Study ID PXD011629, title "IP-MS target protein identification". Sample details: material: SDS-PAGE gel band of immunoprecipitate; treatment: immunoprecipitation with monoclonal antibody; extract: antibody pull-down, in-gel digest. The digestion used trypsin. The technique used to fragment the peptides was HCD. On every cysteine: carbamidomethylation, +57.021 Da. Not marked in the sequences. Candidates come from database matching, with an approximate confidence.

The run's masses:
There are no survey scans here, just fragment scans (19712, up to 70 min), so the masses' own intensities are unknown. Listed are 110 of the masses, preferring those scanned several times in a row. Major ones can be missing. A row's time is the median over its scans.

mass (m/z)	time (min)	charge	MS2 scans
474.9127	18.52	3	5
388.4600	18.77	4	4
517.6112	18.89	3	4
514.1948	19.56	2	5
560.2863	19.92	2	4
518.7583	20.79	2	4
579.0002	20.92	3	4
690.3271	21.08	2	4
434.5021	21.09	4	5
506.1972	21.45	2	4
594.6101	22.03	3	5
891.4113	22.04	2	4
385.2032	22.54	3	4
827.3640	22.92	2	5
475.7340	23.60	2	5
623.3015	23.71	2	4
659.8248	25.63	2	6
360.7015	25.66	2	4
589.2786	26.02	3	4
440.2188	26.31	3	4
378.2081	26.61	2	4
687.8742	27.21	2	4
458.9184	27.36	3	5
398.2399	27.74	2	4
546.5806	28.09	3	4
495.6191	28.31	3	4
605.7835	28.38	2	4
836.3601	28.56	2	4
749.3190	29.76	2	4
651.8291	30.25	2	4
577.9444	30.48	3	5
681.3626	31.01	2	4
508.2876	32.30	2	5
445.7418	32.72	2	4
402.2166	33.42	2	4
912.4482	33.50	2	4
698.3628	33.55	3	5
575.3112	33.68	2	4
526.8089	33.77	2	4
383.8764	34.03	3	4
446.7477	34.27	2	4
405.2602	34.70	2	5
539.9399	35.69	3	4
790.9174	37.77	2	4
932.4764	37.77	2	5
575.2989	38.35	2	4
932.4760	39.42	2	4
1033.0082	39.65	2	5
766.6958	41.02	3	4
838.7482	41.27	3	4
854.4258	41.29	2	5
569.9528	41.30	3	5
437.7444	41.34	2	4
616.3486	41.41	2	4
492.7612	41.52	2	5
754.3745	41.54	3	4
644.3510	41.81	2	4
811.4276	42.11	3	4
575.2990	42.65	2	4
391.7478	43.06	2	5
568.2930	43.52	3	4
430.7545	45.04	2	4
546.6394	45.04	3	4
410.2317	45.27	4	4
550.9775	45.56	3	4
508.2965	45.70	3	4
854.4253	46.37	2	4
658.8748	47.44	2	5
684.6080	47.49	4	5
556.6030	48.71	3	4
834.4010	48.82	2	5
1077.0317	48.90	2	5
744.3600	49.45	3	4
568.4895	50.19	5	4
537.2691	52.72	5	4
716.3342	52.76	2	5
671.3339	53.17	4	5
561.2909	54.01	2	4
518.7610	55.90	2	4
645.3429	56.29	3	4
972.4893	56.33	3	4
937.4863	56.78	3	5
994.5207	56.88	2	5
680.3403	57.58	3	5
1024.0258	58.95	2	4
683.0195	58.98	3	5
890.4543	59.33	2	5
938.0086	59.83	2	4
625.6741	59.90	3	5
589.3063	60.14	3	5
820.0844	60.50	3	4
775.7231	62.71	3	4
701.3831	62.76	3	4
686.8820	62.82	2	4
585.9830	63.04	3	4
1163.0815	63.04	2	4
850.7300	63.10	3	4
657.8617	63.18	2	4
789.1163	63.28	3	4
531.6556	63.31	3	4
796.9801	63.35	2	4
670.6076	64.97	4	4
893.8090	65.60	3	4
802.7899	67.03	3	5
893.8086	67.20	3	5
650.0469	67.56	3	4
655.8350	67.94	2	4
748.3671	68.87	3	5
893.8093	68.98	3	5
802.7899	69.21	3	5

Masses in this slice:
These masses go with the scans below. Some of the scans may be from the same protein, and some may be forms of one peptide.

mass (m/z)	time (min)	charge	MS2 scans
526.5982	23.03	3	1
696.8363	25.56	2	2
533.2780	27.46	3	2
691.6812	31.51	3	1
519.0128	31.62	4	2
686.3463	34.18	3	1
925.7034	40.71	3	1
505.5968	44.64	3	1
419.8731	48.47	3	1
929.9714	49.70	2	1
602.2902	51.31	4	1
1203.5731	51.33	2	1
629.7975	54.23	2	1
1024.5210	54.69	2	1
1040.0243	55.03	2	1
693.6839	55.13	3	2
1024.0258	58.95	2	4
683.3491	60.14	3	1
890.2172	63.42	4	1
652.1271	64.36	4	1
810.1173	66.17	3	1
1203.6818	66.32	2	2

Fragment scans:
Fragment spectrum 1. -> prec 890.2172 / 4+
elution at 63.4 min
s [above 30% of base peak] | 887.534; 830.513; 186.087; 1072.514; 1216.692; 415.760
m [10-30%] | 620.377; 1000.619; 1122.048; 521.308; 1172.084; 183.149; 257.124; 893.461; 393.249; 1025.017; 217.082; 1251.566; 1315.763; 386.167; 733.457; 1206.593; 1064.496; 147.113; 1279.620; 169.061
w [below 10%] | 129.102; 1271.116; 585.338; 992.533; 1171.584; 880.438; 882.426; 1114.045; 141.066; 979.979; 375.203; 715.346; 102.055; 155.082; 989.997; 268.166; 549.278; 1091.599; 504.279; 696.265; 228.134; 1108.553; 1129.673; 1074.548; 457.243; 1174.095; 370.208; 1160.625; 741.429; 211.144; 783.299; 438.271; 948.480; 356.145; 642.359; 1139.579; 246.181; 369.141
Interpreted peaks: E immonium 102.055, y1-H2O 129.102, y1 147.113, int. GP 155.082, b2-NH3 169.061, int. PI-CO 183.149, b2 186.087, int. PI 211.144, int. SE 217.082, int. QV 228.134, y2 246.181, b3 257.124, int. LGP 268.166, b4-NH3 369.141, int. PSGK 370.208, int. VQF 375.203, b4 386.167, y3 393.249, y7 2+ 415.760, int. PIVQ 438.271, y4-NH3 504.279, y4 521.308, int. PIVQF 585.338, y5 620.377, b6 696.265, b20 3+ 715.346, y6 733.457, b7 783.299, y7 830.513, y8 887.534, y9 1000.619, b20 2+ 1072.514, b21 2+ 1122.048, b22 2+ 1171.584, b22 2+ isotope 1172.084, b23-NH3 2+ 1206.593, y11 1216.692, b12 1251.566, b24-NH3 2+ 1271.116, b24 2+ 1279.620, y12 1315.763
Best match: ANAEYM(ox)SPSGKVPFIHVGNQVVSELGPIVQFVK
Reliability: 99%

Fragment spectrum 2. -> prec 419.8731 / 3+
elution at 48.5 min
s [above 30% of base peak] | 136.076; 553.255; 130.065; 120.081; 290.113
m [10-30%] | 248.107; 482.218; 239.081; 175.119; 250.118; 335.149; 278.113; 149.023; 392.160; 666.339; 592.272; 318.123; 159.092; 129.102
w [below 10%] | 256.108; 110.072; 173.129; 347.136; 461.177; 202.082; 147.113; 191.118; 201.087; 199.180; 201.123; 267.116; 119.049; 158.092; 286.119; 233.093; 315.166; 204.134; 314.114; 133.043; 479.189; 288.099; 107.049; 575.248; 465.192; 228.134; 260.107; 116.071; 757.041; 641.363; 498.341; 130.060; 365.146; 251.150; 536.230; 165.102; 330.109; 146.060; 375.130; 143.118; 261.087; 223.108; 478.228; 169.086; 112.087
Interpreted peaks: R-NH3 immonium 112.087, F immonium 120.081, C(cam) immonium 133.043, Y immonium 136.076, y1-NH3 158.092, y1 175.119, int. SN 202.082, int. NL 228.134, a2 250.118, b2-NH3 261.087, b2 278.113, int. SNL 315.166, y2-NH3 318.123, y2 335.149, b3-H2O 347.136, b3 365.146, b4-H2O 461.177, y3-NH3 465.192, int. YSNL 478.228, b4 479.189, y3 482.218, y4-NH3 536.230, y4 553.255, b5-NH3 575.248, b5 592.272, y5 666.339
Best match: NYSNLLAFCR
Reliability: 99%

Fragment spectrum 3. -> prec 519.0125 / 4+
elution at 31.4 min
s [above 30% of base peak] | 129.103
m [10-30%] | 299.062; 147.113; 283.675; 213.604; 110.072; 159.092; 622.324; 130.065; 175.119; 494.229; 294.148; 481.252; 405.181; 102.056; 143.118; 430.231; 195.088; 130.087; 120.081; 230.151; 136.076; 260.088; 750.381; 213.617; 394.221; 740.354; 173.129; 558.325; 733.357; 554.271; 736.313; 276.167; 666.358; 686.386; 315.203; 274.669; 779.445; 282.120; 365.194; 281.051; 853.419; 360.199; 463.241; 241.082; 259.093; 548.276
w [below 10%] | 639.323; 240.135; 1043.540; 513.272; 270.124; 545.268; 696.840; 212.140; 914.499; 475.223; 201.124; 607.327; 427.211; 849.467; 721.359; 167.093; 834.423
Interpreted peaks: E immonium 102.056, H immonium 110.072, b3-H2O 2+ 120.081, y1-H2O 129.103, y1-NH3 130.087, y1 147.113, y2-CH4SO 230.151, b3-NH3 240.135, int. SDG 260.088, int. GHS 282.120, y2 294.148, b4 394.221, y3-H2O 405.181, b9 2+ 427.211, y4-CH4SO 430.231, b5-H2O 463.241, b5 481.252, y4 494.229, y9-H2O 2+ 545.268, b11 2+ 548.276, y9 2+ 554.271, y5-CH4SO 558.325, y11-CH4SO 2+ 607.327, y5 622.324, y11 2+ 639.323, y6-CH4SO 686.386, y12 2+ 696.840, y6-NH3 733.357, y13 2+ 740.354, y6 750.381, b9 853.419, y8-CH4SO 914.499, y9-CH4SO 1043.540
Best match: AKGHSLSDGLEEVQKAEM(ox)K
Reliability: 99%

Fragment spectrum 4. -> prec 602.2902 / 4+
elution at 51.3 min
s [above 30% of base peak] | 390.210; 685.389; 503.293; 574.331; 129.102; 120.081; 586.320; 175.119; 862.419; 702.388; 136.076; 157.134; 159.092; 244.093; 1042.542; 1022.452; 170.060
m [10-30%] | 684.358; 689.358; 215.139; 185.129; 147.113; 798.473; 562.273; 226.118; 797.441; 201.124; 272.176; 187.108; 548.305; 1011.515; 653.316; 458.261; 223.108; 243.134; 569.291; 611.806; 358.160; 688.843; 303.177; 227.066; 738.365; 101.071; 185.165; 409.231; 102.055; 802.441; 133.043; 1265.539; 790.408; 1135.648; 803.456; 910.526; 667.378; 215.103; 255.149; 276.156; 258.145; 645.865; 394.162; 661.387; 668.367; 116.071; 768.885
Interpreted peaks: Q immonium 101.071, E immonium 102.055, C(cam) immonium 133.043, int. AL-CO 157.134, y1 175.119, int. AL 185.129, int. DV-CO 187.108, int. LS 201.124, int. DV 215.103, int. TL 215.139, int. LE 243.134, int. DQ 244.093, y2 303.177, int. LED 358.160, y3 390.210, b4 458.261, y4 503.293, b5-NH3 569.291, y5 574.331, b5 586.320, b6-H2O 667.378, b6-NH3 668.367, b6 685.389, y6 702.388, b7 798.473, y7 862.419, y8 1022.452, b9 1042.542, y10 1265.539
Best match: KTLDQVLEDVDQCCQALSQR
Reliability: 99%

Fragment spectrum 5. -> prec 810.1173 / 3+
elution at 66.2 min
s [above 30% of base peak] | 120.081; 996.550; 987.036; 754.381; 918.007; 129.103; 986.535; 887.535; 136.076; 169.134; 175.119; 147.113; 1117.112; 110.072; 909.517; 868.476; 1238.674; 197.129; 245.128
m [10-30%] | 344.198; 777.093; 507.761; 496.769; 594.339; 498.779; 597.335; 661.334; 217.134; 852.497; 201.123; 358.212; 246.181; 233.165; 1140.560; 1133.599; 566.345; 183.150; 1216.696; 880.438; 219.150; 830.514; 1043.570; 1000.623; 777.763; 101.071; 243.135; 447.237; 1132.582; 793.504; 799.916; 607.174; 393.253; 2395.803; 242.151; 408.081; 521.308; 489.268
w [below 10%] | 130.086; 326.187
Compared with scan 1, this peptide measures about 1129.51 Da lighter. Shared peaks include scan 1's y1, y2, y3, y4, y7, y8 and y9.
Interpreted peaks: Q immonium 101.071, H immonium 110.072, F immonium 120.081, y1-H2O 129.103, y1-NH3 130.086, y1 147.113, a2 169.134, b2 197.129, int. PF-CO 217.134, int. PF 245.128, y2 246.181, b3-H2O 326.187, b3 344.198, int. PFI 358.212, y3 393.253, b9 2+ 496.769, y4 521.308, a5 566.345, b5 594.339, y21 3+ 777.093, b15 2+ 799.916, y7 830.514, y16 2+ 868.476, y8 887.535, y17 2+ 918.007, y18 2+ 986.535, y18 2+ isotope 987.036, y9 1000.623, y11 1238.674
Best match: VPFIHVGNQVVSELGPIVQFVK plus a sodium ion in place of a proton (+21.982 Da), site not determined
Reliability: 90%

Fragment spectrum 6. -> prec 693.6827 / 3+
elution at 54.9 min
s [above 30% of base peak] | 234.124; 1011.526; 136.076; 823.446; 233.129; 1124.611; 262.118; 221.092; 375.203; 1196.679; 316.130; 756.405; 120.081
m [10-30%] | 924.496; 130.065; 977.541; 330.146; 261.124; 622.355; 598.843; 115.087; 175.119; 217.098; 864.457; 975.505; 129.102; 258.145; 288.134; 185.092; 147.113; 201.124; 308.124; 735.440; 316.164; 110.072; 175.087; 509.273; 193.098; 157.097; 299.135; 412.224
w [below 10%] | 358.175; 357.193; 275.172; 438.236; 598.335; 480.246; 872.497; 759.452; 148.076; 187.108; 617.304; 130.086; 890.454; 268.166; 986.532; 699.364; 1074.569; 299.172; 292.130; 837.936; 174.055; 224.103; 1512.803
Interpreted peaks: H immonium 110.072, y1-H2O 129.102, y1-NH3 130.086, Y immonium 136.076, y1 147.113, a2 193.098, b2 221.092, y2-NH3 258.145, y2 275.172, b3 308.124, int. PYP 358.175, y3 438.236, y4 509.273, y10 2+ 598.843, y5 622.355, y11-NH3 2+ 699.364, y6 735.440, y12 2+ 756.405, y13 2+ 837.936, y7 872.497, y10 1196.679
Best match: YGSPYPW(diox)PLNHILAYQK
Reliability: 90%

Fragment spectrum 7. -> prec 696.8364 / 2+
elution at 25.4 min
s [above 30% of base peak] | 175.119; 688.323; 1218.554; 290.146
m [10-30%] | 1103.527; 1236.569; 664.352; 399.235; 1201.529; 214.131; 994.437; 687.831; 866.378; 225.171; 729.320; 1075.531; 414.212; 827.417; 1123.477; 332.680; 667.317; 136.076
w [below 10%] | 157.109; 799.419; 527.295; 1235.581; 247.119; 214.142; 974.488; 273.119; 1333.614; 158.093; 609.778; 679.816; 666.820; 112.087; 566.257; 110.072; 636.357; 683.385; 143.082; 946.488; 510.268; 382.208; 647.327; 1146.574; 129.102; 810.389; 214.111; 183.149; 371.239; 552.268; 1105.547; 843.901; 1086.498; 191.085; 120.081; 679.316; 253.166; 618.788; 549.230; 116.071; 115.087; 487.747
Interpreted peaks: H immonium 110.072, R-NH3 immonium 112.087, F immonium 120.081, Y immonium 136.076, y1-H2O 157.109, y1-NH3 158.093, y1 175.119, b2-NH3 253.166, y2-NH3 273.119, y2 290.146, b5 2+ 332.680, a3 371.239, b3-NH3 382.208, b3 399.235, b6 2+ 414.212, b7 2+ 487.747, b4-NH3 510.268, b4 527.295, y4-NH3 549.230, b8 2+ 552.268, y4 566.257, b9 2+ 609.778, y9 2+ 618.788, a5 636.357, b5-NH3 647.327, b5 664.352, prec-H2O 2+ 687.831, prec-NH3 2+ 688.323, y5 729.320, a6 799.419, b6-NH3 810.389, b6 827.417, y6 866.378, a7 946.488, b7 974.488, y7 994.437, a8 1075.531, b8-NH3 1086.498, b8 1103.527, y8 1123.477, b9-NH3 1201.529, b9 1218.554, y9 1236.569
Best match: RIEQHYFEDR
Reliability: 99%

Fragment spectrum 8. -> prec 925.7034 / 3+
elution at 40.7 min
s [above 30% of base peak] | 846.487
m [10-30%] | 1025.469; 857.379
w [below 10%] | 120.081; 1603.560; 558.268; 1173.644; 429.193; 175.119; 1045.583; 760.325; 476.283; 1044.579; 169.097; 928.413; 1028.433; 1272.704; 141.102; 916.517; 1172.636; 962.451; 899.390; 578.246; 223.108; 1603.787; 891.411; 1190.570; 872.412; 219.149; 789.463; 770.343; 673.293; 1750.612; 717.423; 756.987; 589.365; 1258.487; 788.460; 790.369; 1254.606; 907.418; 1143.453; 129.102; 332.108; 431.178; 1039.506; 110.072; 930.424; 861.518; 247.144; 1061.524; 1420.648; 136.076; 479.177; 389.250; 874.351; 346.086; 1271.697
Interpreted peaks: F immonium 120.081, Y immonium 136.076, y1 175.119, a2 223.108, int. DDD 346.086, y7 2+ 429.193, y4 558.268, y5 673.293, y6 760.325, b6 770.343, y7 857.379, b7 899.390, y8 928.413, y9 1025.469, b8 1028.433, b9 1143.453, b10 1258.487, b13 1603.560
Best match: SYSRFEEEDDDDDFPAPSDGYYR
Reliability: 99%

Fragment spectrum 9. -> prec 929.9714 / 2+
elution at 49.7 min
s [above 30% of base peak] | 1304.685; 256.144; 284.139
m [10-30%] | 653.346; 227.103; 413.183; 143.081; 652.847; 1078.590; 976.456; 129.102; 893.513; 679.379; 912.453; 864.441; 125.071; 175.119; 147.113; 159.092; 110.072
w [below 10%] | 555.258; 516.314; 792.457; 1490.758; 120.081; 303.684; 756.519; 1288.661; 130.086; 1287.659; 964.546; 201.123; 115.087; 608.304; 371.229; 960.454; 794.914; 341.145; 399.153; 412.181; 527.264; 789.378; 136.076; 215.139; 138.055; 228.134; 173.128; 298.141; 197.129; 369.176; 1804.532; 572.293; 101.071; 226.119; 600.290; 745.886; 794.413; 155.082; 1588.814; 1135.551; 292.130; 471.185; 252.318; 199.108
Interpreted peaks: Q immonium 101.071, a2 115.087, b2-H2O 125.071, y1-H2O 129.102, y1-NH3 130.086, Y immonium 136.076, b2 143.081, y1 147.113, W immonium 159.092, int. TL-H2O 197.129, int. EP-CO 199.108, int. TL 215.139, int. EP 227.103, int. PW-CO 256.144, int. PW 284.139, int. YQ 292.130, int. AEP 298.141, int. PEN 341.145, b4 369.176, y3-NH3 371.229, int. PENA 412.181, int. EPW 413.183, y4 516.314, a5 527.264, b5 555.258, y11 2+ 652.847, y11 2+ isotope 653.346, y5 679.379, y12 2+ 745.886, y6 792.457, y13 2+ 794.413, y13 2+ isotope 794.914, y7 893.513, y8 964.546, y9 1078.590, y11-NH3 1287.659, y11-NH3 isotope 1288.661, y11 1304.685, y12 1490.758
Best match: AAEPWPENATLYQQLK
Reliability: 99%

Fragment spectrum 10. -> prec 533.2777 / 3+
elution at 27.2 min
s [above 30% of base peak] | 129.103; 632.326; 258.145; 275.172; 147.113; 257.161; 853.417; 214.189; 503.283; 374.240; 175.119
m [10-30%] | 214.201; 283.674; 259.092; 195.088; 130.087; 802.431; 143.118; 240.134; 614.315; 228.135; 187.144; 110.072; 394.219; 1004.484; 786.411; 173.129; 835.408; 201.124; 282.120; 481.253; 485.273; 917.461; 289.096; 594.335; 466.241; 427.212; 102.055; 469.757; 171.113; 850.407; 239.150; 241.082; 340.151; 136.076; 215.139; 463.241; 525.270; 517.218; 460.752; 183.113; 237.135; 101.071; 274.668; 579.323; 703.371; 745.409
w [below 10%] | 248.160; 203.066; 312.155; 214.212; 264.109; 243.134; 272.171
Compared with scan 3, the neutral mass is about 475.21 Da lighter. Recurring here: that scan's b4, b5, b9, b9 2+ and y1. Moved by the same mass: that scan's y6 to 275.172 (y2 here).
Interpreted peaks: Q immonium 101.071, E immonium 102.055, H immonium 110.072, y1-H2O 129.103, y1-NH3 130.087, int. GL-CO 143.118, y1 147.113, int. GL 171.113, int. SL-CO 173.129, b2-NH3 183.113, int. GH 195.088, int. SL 201.124, int. SD 203.066, int. LE-CO 215.139, int. VQ 228.135, b3-H2O 239.150, b3-NH3 240.134, int. EE-H2O 241.082, int. LE 243.134, b3 257.161, y2-NH3 258.145, int. EE 259.092, int. GHS-H2O 264.109, y2 275.172, int. GHS 282.120, y3 374.240, b4 394.219, b9 2+ 427.212, b5-H2O 463.241, b5 481.253, y4-H2O 485.273, y4 503.283, b6 594.335, y5-H2O 614.315, y5 632.326, y6 745.409, y7 802.431, b9-H2O 835.408, b9 853.417, y8 917.461, y9 1004.484
Best match: AKGHSLSDGLEEVQK
Reliability: 99%

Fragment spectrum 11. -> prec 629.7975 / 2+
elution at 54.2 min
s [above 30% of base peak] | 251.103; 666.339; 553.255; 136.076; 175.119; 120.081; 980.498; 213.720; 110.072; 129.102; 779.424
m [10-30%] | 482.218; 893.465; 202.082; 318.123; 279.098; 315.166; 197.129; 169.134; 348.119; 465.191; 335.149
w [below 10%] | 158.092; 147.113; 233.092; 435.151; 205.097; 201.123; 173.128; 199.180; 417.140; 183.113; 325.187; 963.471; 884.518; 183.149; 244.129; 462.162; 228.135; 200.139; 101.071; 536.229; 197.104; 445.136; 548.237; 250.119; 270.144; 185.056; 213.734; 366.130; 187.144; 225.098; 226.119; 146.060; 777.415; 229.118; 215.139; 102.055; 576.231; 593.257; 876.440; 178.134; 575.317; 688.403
Compared with scan 2, this peptide measures about 0.98 Da heavier. Shared peaks include that scan's y1, y2, y3, y4 and y5. Moved by the same mass: scan 2's b2 to 279.098, b3 to 366.130, b5 to 593.257.
Interpreted peaks: F immonium 120.081, Y immonium 136.076, y1-NH3 158.092, y1 175.119, int. NL-CO 200.139, int. SN 202.082, int. NL 228.135, a2 251.103, b2 279.098, int. SNL 315.166, y2-NH3 318.123, y2 335.149, b3-H2O 348.119, b3 366.130, b4-H2O 462.162, y3-NH3 465.191, y3 482.218, y4-NH3 536.229, y4 553.255, b5-NH3 576.231, b5 593.257, y5 666.339, y6 779.424, y7-NH3 876.440, y7 893.465, y8-NH3 963.471, y8 980.498
Best match: N(deam)YSNLLAFCR
Reliability: 98%

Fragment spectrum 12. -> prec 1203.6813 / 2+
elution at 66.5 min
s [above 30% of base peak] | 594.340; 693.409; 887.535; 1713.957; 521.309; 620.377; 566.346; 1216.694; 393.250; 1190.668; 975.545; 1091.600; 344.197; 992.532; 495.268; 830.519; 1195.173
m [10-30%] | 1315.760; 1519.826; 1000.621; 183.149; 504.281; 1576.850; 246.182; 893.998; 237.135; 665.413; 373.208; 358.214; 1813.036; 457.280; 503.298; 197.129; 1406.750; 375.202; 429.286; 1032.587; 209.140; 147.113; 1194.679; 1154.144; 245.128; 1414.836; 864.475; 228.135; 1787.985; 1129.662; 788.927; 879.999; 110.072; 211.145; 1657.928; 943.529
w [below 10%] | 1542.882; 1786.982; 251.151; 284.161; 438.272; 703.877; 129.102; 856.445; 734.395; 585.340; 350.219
Compared with scan 5, this peptide measures about 21.98 Da lighter. The peaks in common include scan 5's b5, y1, y2, y3, y4, y7, y8 and y9. Moved by the same mass, divided by the ion's charge: scan 5's b15 2+ to 788.927, y11 to 1216.694, y18 2+ to 975.545.
Interpreted peaks: H immonium 110.072, y1-H2O 129.102, y1 147.113, int. PI-CO 183.149, b2 197.129, int. HV-CO 209.140, int. PI 211.145, int. QV 228.135, int. HV 237.135, int. PF 245.128, y2 246.182, int. IH 251.151, b3 344.197, int. IHV 350.219, int. PFI 358.214, int. VQF 375.202, y3 393.250, a4 429.286, int. PIVQ 438.272, b4 457.280, int. PFIH 495.268, y4-H2O 503.298, y4-NH3 504.281, y4 521.309, a5 566.346, int. PIVQF 585.340, b5 594.340, y5 620.377, a6 665.413, b6 693.409, b13 2+ 703.877, b15 2+ 788.927, y7 830.519, b8 864.475, y8 887.535, b17 2+ 893.998, b18 2+ 943.529, y18 2+ 975.545, b9 992.532, y9 1000.621, b10 1091.600, y10 1129.662, y21 2+ 1154.144, b11 1190.668, prec-H2O 2+ 1194.679, prec-NH3 2+ 1195.173, y11 1216.694, y12 1315.760, b13 1406.750, y13 1414.836, b14 1519.826, y14 1542.882, b15 1576.850, y16 1713.957, b17 1786.982, b17 isotope 1787.985, y17 1813.036
Best match: VPFIHVGNQVVSELGPIVQFVK
Reliability: 99%

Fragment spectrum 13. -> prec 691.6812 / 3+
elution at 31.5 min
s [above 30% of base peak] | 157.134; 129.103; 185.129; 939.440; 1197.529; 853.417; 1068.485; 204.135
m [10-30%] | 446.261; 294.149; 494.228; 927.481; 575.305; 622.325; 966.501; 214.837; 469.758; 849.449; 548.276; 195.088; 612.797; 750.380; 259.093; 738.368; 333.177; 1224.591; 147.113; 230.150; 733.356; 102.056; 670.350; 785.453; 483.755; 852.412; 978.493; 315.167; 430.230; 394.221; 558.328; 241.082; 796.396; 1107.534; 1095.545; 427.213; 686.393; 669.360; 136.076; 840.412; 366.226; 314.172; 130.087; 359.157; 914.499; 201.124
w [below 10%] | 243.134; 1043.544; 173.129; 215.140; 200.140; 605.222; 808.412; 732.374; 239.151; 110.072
Same neutral mass as scan 3, in a different charge state and at about the same time. Recurring here: that scan's b9, b9 2+, b11 2+, y1, y2, y4, y5 and y6.
Interpreted peaks: E immonium 102.056, H immonium 110.072, y1-H2O 129.103, y1-NH3 130.087, y1 147.113, b2 200.140, y2-CH4SO 230.150, b3-H2O 239.151, y2 294.149, a4 366.226, b4 394.221, b9 2+ 427.213, y4-CH4SO 430.230, b10 2+ 483.755, y4 494.228, b11 2+ 548.276, y5-CH4SO 558.328, b12 2+ 612.797, y5 622.325, prec-CH4SO 3+ 670.350, y6-H2O 732.374, y6-NH3 733.356, y6 750.380, y7-CH4SO 785.453, b8 796.396, y15-CH4SO 2+ 808.412, y15 2+ 840.412, y7 849.449, b9 853.417, y8-CH4SO 914.499, b10 966.501, y8 978.493, y9-CH4SO 1043.544, b11 1095.545, y9 1107.534, b12 1224.591
Best match: AKGHSLSDGLEEVQKAEM(ox)K
Reliability: 99%
Probably mixed in: ALEESNYELEGK, charge 2, m/z 691.33; its peaks: b2 185.129, y2 204.135, b3 314.172, y3 333.177, y4 446.261, y5 575.305, y6 738.368, y7 852.412, y8 939.440, y9 1068.485, y10 1197.529

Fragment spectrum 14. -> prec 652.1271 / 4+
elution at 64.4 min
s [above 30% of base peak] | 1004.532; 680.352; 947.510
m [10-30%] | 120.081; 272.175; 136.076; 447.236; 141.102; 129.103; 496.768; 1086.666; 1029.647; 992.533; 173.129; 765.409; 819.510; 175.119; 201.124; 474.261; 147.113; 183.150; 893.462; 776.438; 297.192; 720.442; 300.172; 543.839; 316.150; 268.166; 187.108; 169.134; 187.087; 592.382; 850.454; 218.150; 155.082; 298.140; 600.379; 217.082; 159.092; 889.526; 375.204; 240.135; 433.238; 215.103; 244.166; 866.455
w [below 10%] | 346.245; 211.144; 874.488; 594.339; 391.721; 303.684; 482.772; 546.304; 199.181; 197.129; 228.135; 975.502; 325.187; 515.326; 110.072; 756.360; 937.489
Against scan 12, the neutral mass is about 199.13 Da heavier. Recurring here: that scan's b2, b5, b9 and y1. Shifted by that mass: that scan's y3 to 592.382 (y5 here), y4 to 720.442 (y6 here), y5 to 819.510 (y7 here), y7 to 1029.647 (y9 here), y8 to 1086.666 (y10 here).
Interpreted peaks: H immonium 110.072, F immonium 120.081, y1-H2O 129.103, y1 147.113, a2 169.134, b2 197.129, y2-NH3 201.124, y2 218.150, int. LGP 268.166, int. VSE-H2O 298.140, int. VSE 316.150, y3 346.245, int. VQF 375.204, b9 2+ 496.768, y9 2+ 515.326, y10 2+ 543.839, b10 2+ 546.304, y5 592.382, b5 594.339, y11 2+ 600.379, y6 720.442, y7 819.510, b9-NH3 975.502, b9 992.533, y9 1029.647, y10 1086.666
Best match: VPFIHVGNQVVSELGPIVQFVKAK
Reliability: 99%
Probably mixed in: LWGPGLPNFFR, charge 2, m/z 652.35; its peaks: y1 175.119, b2 300.172, y5 680.352, y7 850.454, y8 947.510, y9 1004.532

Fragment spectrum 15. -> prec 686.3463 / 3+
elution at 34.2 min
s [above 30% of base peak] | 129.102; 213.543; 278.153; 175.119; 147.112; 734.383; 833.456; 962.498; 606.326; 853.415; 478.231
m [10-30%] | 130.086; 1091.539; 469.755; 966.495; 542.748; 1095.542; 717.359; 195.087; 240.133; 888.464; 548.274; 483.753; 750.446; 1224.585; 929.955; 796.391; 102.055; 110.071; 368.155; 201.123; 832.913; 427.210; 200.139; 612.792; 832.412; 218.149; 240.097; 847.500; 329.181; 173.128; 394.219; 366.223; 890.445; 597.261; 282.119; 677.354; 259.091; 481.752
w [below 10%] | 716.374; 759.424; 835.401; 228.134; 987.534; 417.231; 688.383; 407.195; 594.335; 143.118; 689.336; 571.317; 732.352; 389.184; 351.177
Relative to scan 3, this peptide measures about 16.00 Da lighter. Recurring here: that scan's b4, b9, b9 2+, b11 2+ and y1. Moved by the same mass, divided by the ion's charge: that scan's y2 to 278.153, y4 to 478.231, y5 to 606.326, y6 to 734.383, y13 2+ to 732.352.
Interpreted peaks: E immonium 102.055, H immonium 110.071, y1-H2O 129.102, y1-NH3 130.086, y1 147.112, int. SL-CO 173.128, int. GH 195.087, b2 200.139, int. SL 201.123, int. VQ 228.134, b3-NH3 240.133, int. EE 259.091, y2 278.153, int. GHS 282.119, int. KAE 329.181, a4 366.223, y3-H2O 389.184, b4 394.219, y3 407.195, y7 2+ 417.231, b9 2+ 427.210, y4 478.231, y8 2+ 481.752, b10 2+ 483.753, b11 2+ 548.274, b6 594.335, y5 606.326, b12 2+ 612.792, y6-H2O 716.374, y6-NH3 717.359, y13 2+ 732.352, y6 734.383, b8 796.391, y15 2+ 832.412, y15 2+ isotope 832.913, y7 833.456, b9-H2O 835.401, b9 853.415, b17 2+ 890.445, y8 962.498, b10 966.495, y9 1091.539, b11 1095.542, b12 1224.585
Best match: AKGHSLSDGLEEVQKAEMK
Reliability: 99%
Probably mixed in: QQQVEAVELEAK, charge 2, m/z 686.36; its peaks: y2 218.149, y6 688.383, y7 759.424, y8 888.464, y9 987.534

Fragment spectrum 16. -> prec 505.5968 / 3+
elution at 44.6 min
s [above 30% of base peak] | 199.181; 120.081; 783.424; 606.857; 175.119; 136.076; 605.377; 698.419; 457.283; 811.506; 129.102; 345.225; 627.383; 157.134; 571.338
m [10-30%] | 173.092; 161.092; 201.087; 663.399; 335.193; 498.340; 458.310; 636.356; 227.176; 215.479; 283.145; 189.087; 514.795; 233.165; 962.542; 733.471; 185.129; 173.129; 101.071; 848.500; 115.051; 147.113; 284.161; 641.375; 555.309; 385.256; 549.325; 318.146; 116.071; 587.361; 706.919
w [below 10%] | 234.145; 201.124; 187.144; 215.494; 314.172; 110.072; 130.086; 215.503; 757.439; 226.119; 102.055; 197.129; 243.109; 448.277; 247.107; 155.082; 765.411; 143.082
Interpreted peaks: Q immonium 101.071, b2 115.051, F immonium 120.081, Y immonium 136.076, y1 175.119, b3 243.109, y3 345.225, y4 458.310, y9 2+ 555.309, y5 605.377, y6 733.471, y7 848.500, y8 962.542
Best match: GGQYFNDKFIGLR
Reliability: 99%

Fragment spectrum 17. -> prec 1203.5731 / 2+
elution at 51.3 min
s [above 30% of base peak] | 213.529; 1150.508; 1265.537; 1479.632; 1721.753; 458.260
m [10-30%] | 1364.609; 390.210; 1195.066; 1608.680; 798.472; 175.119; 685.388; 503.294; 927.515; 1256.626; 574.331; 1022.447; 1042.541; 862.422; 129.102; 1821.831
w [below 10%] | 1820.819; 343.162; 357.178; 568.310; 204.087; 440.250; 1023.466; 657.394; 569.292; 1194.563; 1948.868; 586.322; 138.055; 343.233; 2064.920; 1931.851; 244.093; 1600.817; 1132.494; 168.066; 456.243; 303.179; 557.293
Same neutral mass as scan 4, at another charge and at about the same time. Recurring here: scan 4's y1, y2, y3, y4, y5, y7, y8 and y10.
Interpreted peaks: y1 175.119, int. DQ 244.093, y2 303.179, int. DQV 343.162, b3 343.233, int. LDQ 357.178, y3 390.210, b4-H2O 440.250, int. LDQV 456.243, b4 458.260, y4 503.294, b5-H2O 568.310, b5-NH3 569.292, y5 574.331, b5 586.322, a6 657.394, b6 685.388, b7 798.472, y7 862.422, b8 927.515, y8 1022.447, y17-H2O 2+ 1023.466, b9 1042.541, y9-H2O 1132.494, y9 1150.508, prec-H2O 2+ 1194.563, prec-NH3 2+ 1195.066, b11 1256.626, y10 1265.537, y11 1364.609, y12 1479.632, y13 1608.680, y14 1721.753, y15 1820.819, y15 isotope 1821.831, y16-NH3 1931.851, y16 1948.868
Best match: KTLDQVLEDVDQCCQALSQR
Reliability: 99%

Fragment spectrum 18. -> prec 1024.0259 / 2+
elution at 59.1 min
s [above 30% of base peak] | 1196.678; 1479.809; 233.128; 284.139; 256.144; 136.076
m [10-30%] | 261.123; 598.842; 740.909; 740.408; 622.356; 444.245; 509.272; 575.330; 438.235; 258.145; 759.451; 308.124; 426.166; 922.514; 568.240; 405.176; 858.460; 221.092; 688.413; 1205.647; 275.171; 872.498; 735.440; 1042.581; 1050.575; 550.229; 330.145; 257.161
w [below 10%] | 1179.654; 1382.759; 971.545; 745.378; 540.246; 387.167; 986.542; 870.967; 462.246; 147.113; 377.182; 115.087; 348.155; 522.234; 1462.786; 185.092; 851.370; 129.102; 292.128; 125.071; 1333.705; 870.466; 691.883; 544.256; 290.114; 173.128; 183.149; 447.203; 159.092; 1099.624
Relative to scan 6, this peptide measures about 31.99 Da lighter. Shared peaks include that scan's y2, y3, y4, y5, y6, y7, y10 and y10 2+. Shifted by that mass, divided by the ion's charge: that scan's y12 2+ to 740.408.
Interpreted peaks: y1-H2O 129.102, Y immonium 136.076, y1 147.113, W immonium 159.092, int. SP 185.092, b2 221.092, int. PY-CO 233.128, int. PW-CO 256.144, y2-H2O 257.161, y2-NH3 258.145, int. PY 261.123, y2 275.171, int. PW 284.139, b3-H2O 290.114, int. YQ 292.128, b3 308.124, int. SPY-H2O 330.145, int. SPY 348.155, a4 377.182, b4-H2O 387.167, b4 405.176, y3 438.235, int. YPW 447.203, int. PLNH 462.246, y4 509.272, a5 540.246, int. PYPW 544.256, b5-H2O 550.229, b5 568.240, int. PLNHI 575.330, y10 2+ 598.842, y5 622.356, int. PLNHIL 688.413, y11 2+ 691.883, y6 735.440, y12 2+ 740.408, y12 2+ isotope 740.909, int. PWPLNH 745.378, b7 851.370, y14 2+ 870.466, y14 2+ isotope 870.967, y7 872.498, y8 986.542, y9 1099.624, y10-NH3 1179.654, y10 1196.678, y11 1382.759, y12-NH3 1462.786, y12 1479.809
Best match: YGSPYPWPLNHILAYQK
Reliability: 99%

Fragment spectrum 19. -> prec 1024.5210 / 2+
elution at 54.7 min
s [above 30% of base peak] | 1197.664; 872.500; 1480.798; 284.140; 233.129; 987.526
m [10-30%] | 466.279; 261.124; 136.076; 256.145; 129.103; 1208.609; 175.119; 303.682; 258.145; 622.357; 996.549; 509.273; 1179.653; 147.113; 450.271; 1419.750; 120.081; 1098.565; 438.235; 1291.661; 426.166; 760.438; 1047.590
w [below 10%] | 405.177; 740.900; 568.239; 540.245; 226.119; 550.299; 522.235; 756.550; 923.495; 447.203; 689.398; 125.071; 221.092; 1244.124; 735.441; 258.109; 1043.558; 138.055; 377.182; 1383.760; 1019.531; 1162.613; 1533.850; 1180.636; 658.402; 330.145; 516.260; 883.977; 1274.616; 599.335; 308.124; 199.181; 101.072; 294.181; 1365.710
Relative to scan 18, this peptide measures about 0.99 Da heavier. Recurring here: scan 18's b4, b5, y1, y3, y4, y5, y6 and y7. Moved by the same mass, divided by the ion's charge: scan 18's y8 to 987.526, y10 to 1197.664, y10 2+ to 599.335, y12 to 1480.798, y12 2+ to 740.900.
Interpreted peaks: Q immonium 101.072, y1-H2O 129.103, Y immonium 136.076, y1 147.113, b2 221.092, int. PY-CO 233.129, int. PW-CO 256.145, y2-NH3 258.145, int. PY 261.124, int. PW 284.140, b3 308.124, a4 377.182, b4 405.177, y3 438.235, int. YPW 447.203, y4 509.273, a5 540.245, b5 568.239, y10 2+ 599.335, y5 622.357, int. PLN(deam)HIL 689.398, y6 735.441, y12 2+ 740.900, y7 872.500, y8 987.526, y10-NH3 1180.636, y10 1197.664, y12 1480.798
Best match: YGSPYPWPLN(deam)HILAYQK
Reliability: 99%

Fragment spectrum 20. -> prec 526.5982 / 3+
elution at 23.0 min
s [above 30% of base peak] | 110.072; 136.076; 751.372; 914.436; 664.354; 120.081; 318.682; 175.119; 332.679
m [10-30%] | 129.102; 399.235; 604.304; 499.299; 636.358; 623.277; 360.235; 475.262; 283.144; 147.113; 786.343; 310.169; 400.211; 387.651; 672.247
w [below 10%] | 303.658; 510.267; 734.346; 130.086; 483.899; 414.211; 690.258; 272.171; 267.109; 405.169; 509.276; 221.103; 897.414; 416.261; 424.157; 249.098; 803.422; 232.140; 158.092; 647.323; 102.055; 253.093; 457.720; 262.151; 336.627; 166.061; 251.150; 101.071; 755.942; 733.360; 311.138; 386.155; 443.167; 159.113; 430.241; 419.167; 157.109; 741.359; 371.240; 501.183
Relative to scan 7, the neutral mass is about 185.11 Da heavier. The peaks in common include scan 7's b3, b5, b5 2+ and b6 2+. Shifted by that mass: scan 7's y1 to 360.235 (y3 here), y2 to 475.262 (y4 here), y4 to 751.372 (y6 here), y5 to 914.436 (y7 here).
Interpreted peaks: Q immonium 101.071, E immonium 102.055, H immonium 110.072, F immonium 120.081, y1-H2O 129.102, y1-NH3 130.086, Y immonium 136.076, y1 147.113, int. YF-CO 283.144, int. YF 311.138, b5 2+ 332.679, y3 360.235, a3 371.240, b3 399.235, b6 2+ 414.211, y7 2+ 457.720, y4 475.262, b4-NH3 510.267, y5 604.304, a5 636.358, b5-NH3 647.323, b5 664.354, y6-H2O 733.360, y6-NH3 734.346, y6 751.372, y7-NH3 897.414, y7 914.436
Best match: RIEQHYFEDRGK
Reliability: 99%

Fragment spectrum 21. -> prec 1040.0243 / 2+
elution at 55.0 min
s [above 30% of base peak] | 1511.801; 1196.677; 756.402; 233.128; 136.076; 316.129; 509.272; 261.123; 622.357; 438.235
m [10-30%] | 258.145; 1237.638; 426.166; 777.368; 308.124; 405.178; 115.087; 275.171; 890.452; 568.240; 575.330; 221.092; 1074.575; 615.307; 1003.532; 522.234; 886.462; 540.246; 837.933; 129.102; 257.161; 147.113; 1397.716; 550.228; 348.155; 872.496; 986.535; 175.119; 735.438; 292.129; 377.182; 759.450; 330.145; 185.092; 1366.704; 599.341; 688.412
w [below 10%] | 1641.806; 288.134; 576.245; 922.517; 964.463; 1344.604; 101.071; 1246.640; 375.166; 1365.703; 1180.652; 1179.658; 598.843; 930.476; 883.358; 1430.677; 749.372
Same neutral mass as scan 6, in a different charge state and at about the same time. The peaks in common include scan 6's y4, y5, y6, y7, y10, y10 2+, y12 2+ and y13 2+.
Interpreted peaks: Q immonium 101.071, y1-H2O 129.102, Y immonium 136.076, y1 147.113, int. SP 185.092, b2 221.092, int. PY-CO 233.128, y2-H2O 257.161, y2-NH3 258.145, int. PY 261.123, y2 275.171, int. PW(diox)-CO 288.134, int. YQ 292.129, b3 308.124, int. PW(diox) 316.129, int. SPY-H2O 330.145, int. SPY 348.155, a4 377.182, b4 405.178, y3 438.235, y4 509.272, a5 540.246, b5-H2O 550.228, b5 568.240, int. PLNHI 575.330, int. PYPW(diox) 576.245, y10 2+ 598.843, y5 622.357, int. PLNHIL 688.412, y6 735.438, y12 2+ 756.402, b13-NH3 2+ 777.368, y13 2+ 837.933, y7 872.496, b7 883.358, y14 2+ 886.462, y8 986.535, y10-NH3 1179.658, y10-NH3 isotope 1180.652, y10 1196.677, b11 1344.604, y11-NH3 1397.716, y12 1511.801, b14 1641.806
Best match: YGSPYPW(diox)PLNHILAYQK
Reliability: 90%

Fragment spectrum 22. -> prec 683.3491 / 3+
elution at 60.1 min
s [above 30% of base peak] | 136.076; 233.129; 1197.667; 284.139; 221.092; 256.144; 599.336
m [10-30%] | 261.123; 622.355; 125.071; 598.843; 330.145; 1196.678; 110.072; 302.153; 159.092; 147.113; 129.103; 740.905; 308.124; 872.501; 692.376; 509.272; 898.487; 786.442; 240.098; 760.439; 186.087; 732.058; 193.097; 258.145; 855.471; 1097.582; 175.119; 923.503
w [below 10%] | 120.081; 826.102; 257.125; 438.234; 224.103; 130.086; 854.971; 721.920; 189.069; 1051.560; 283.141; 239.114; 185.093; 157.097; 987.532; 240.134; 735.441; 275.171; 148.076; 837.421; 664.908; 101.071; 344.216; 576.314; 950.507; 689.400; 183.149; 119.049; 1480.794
Same neutral mass as scan 19, at another charge, but 5 min later. Recurring here: scan 19's y5, y6, y7, y8, y10, y10 2+, y12 and y12 2+.
Interpreted peaks: Q immonium 101.071, H immonium 110.072, y1-H2O 129.103, y1-NH3 130.086, Y immonium 136.076, y1 147.113, int. SP-CO 157.097, W immonium 159.092, int. SP 185.093, a2 193.097, b2 221.092, int. PY-CO 233.129, int. PW-CO 256.144, y2-NH3 258.145, int. PY 261.123, y2 275.171, int. PW 284.139, b3 308.124, y3 438.234, y4 509.272, int. PLN(deam)HI 576.314, y10 2+ 599.336, y5 622.355, int. PLN(deam)HIL 689.400, y11 2+ 692.376, y6 735.441, y12 2+ 740.905, y7-NH3 855.471, y7 872.501, y8 987.532, y10 1197.667, y12 1480.794
Best match: YGSPYPWPLN(deam)HILAYQK
Reliability: 99%

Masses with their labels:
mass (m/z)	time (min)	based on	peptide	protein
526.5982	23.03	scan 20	RIEQHYFEDRGK	MTX2
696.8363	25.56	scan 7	RIEQHYFEDR	MTX2
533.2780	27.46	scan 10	AKGHSLSDGLEEVQK	MTX2
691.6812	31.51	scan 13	AKGHSLSDGLEEVQKAEM(ox)K	MTX2
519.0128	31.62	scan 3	AKGHSLSDGLEEVQKAEM(ox)K	MTX2
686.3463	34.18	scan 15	AKGHSLSDGLEEVQKAEMK	MTX2
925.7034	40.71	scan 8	SYSRFEEEDDDDDFPAPSDGYYR	SV2A
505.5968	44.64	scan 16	GGQYFNDKFIGLR	SV2A
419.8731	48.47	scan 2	NYSNLLAFCR	MTX2
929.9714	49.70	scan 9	AAEPWPENATLYQQLK	MTX2
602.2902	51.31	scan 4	KTLDQVLEDVDQCCQALSQR	MTX2
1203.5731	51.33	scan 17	KTLDQVLEDVDQCCQALSQR	MTX2
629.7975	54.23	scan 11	N(deam)YSNLLAFCR	MTX2
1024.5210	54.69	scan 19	YGSPYPWPLN(deam)HILAYQK	MTX2
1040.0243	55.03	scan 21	YGSPYPW(diox)PLNHILAYQK	MTX2
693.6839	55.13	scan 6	YGSPYPW(diox)PLNHILAYQK	MTX2
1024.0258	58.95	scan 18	YGSPYPWPLNHILAYQK	MTX2
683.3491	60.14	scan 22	YGSPYPWPLN(deam)HILAYQK	MTX2
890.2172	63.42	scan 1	ANAEYM(ox)SPSGKVPFIHVGNQVVSELGPIVQFVK	MTX2
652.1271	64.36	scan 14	VPFIHVGNQVVSELGPIVQFVKAK	MTX2
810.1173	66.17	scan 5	VPFIHVGNQVVSELGPIVQFVK + a sodium ion in place of a proton (+21.982 Da) (site open)	MTX2
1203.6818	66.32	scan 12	VPFIHVGNQVVSELGPIVQFVK	MTX2

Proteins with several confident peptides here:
- Scans 1, 2, 3, 4, 5, 6, 7, 9, 10, 11, 12, 13, 14, 15, 17, 18, 19, 20, 21 and 22: 11 peptides of Metaxin-2 (MTX2, O75431, Homo sapiens). These scans cover residues 14-29, 61-112, 145-161, 177-196 and 238-259 of its 263 residues.
- Scans 8 and 16: 2 peptides of Synaptic vesicle glycoprotein 2A (SV2A, Q7L0J3, Homo sapiens). These scans cover residues 45-67 and 508-520 of its 742 residues.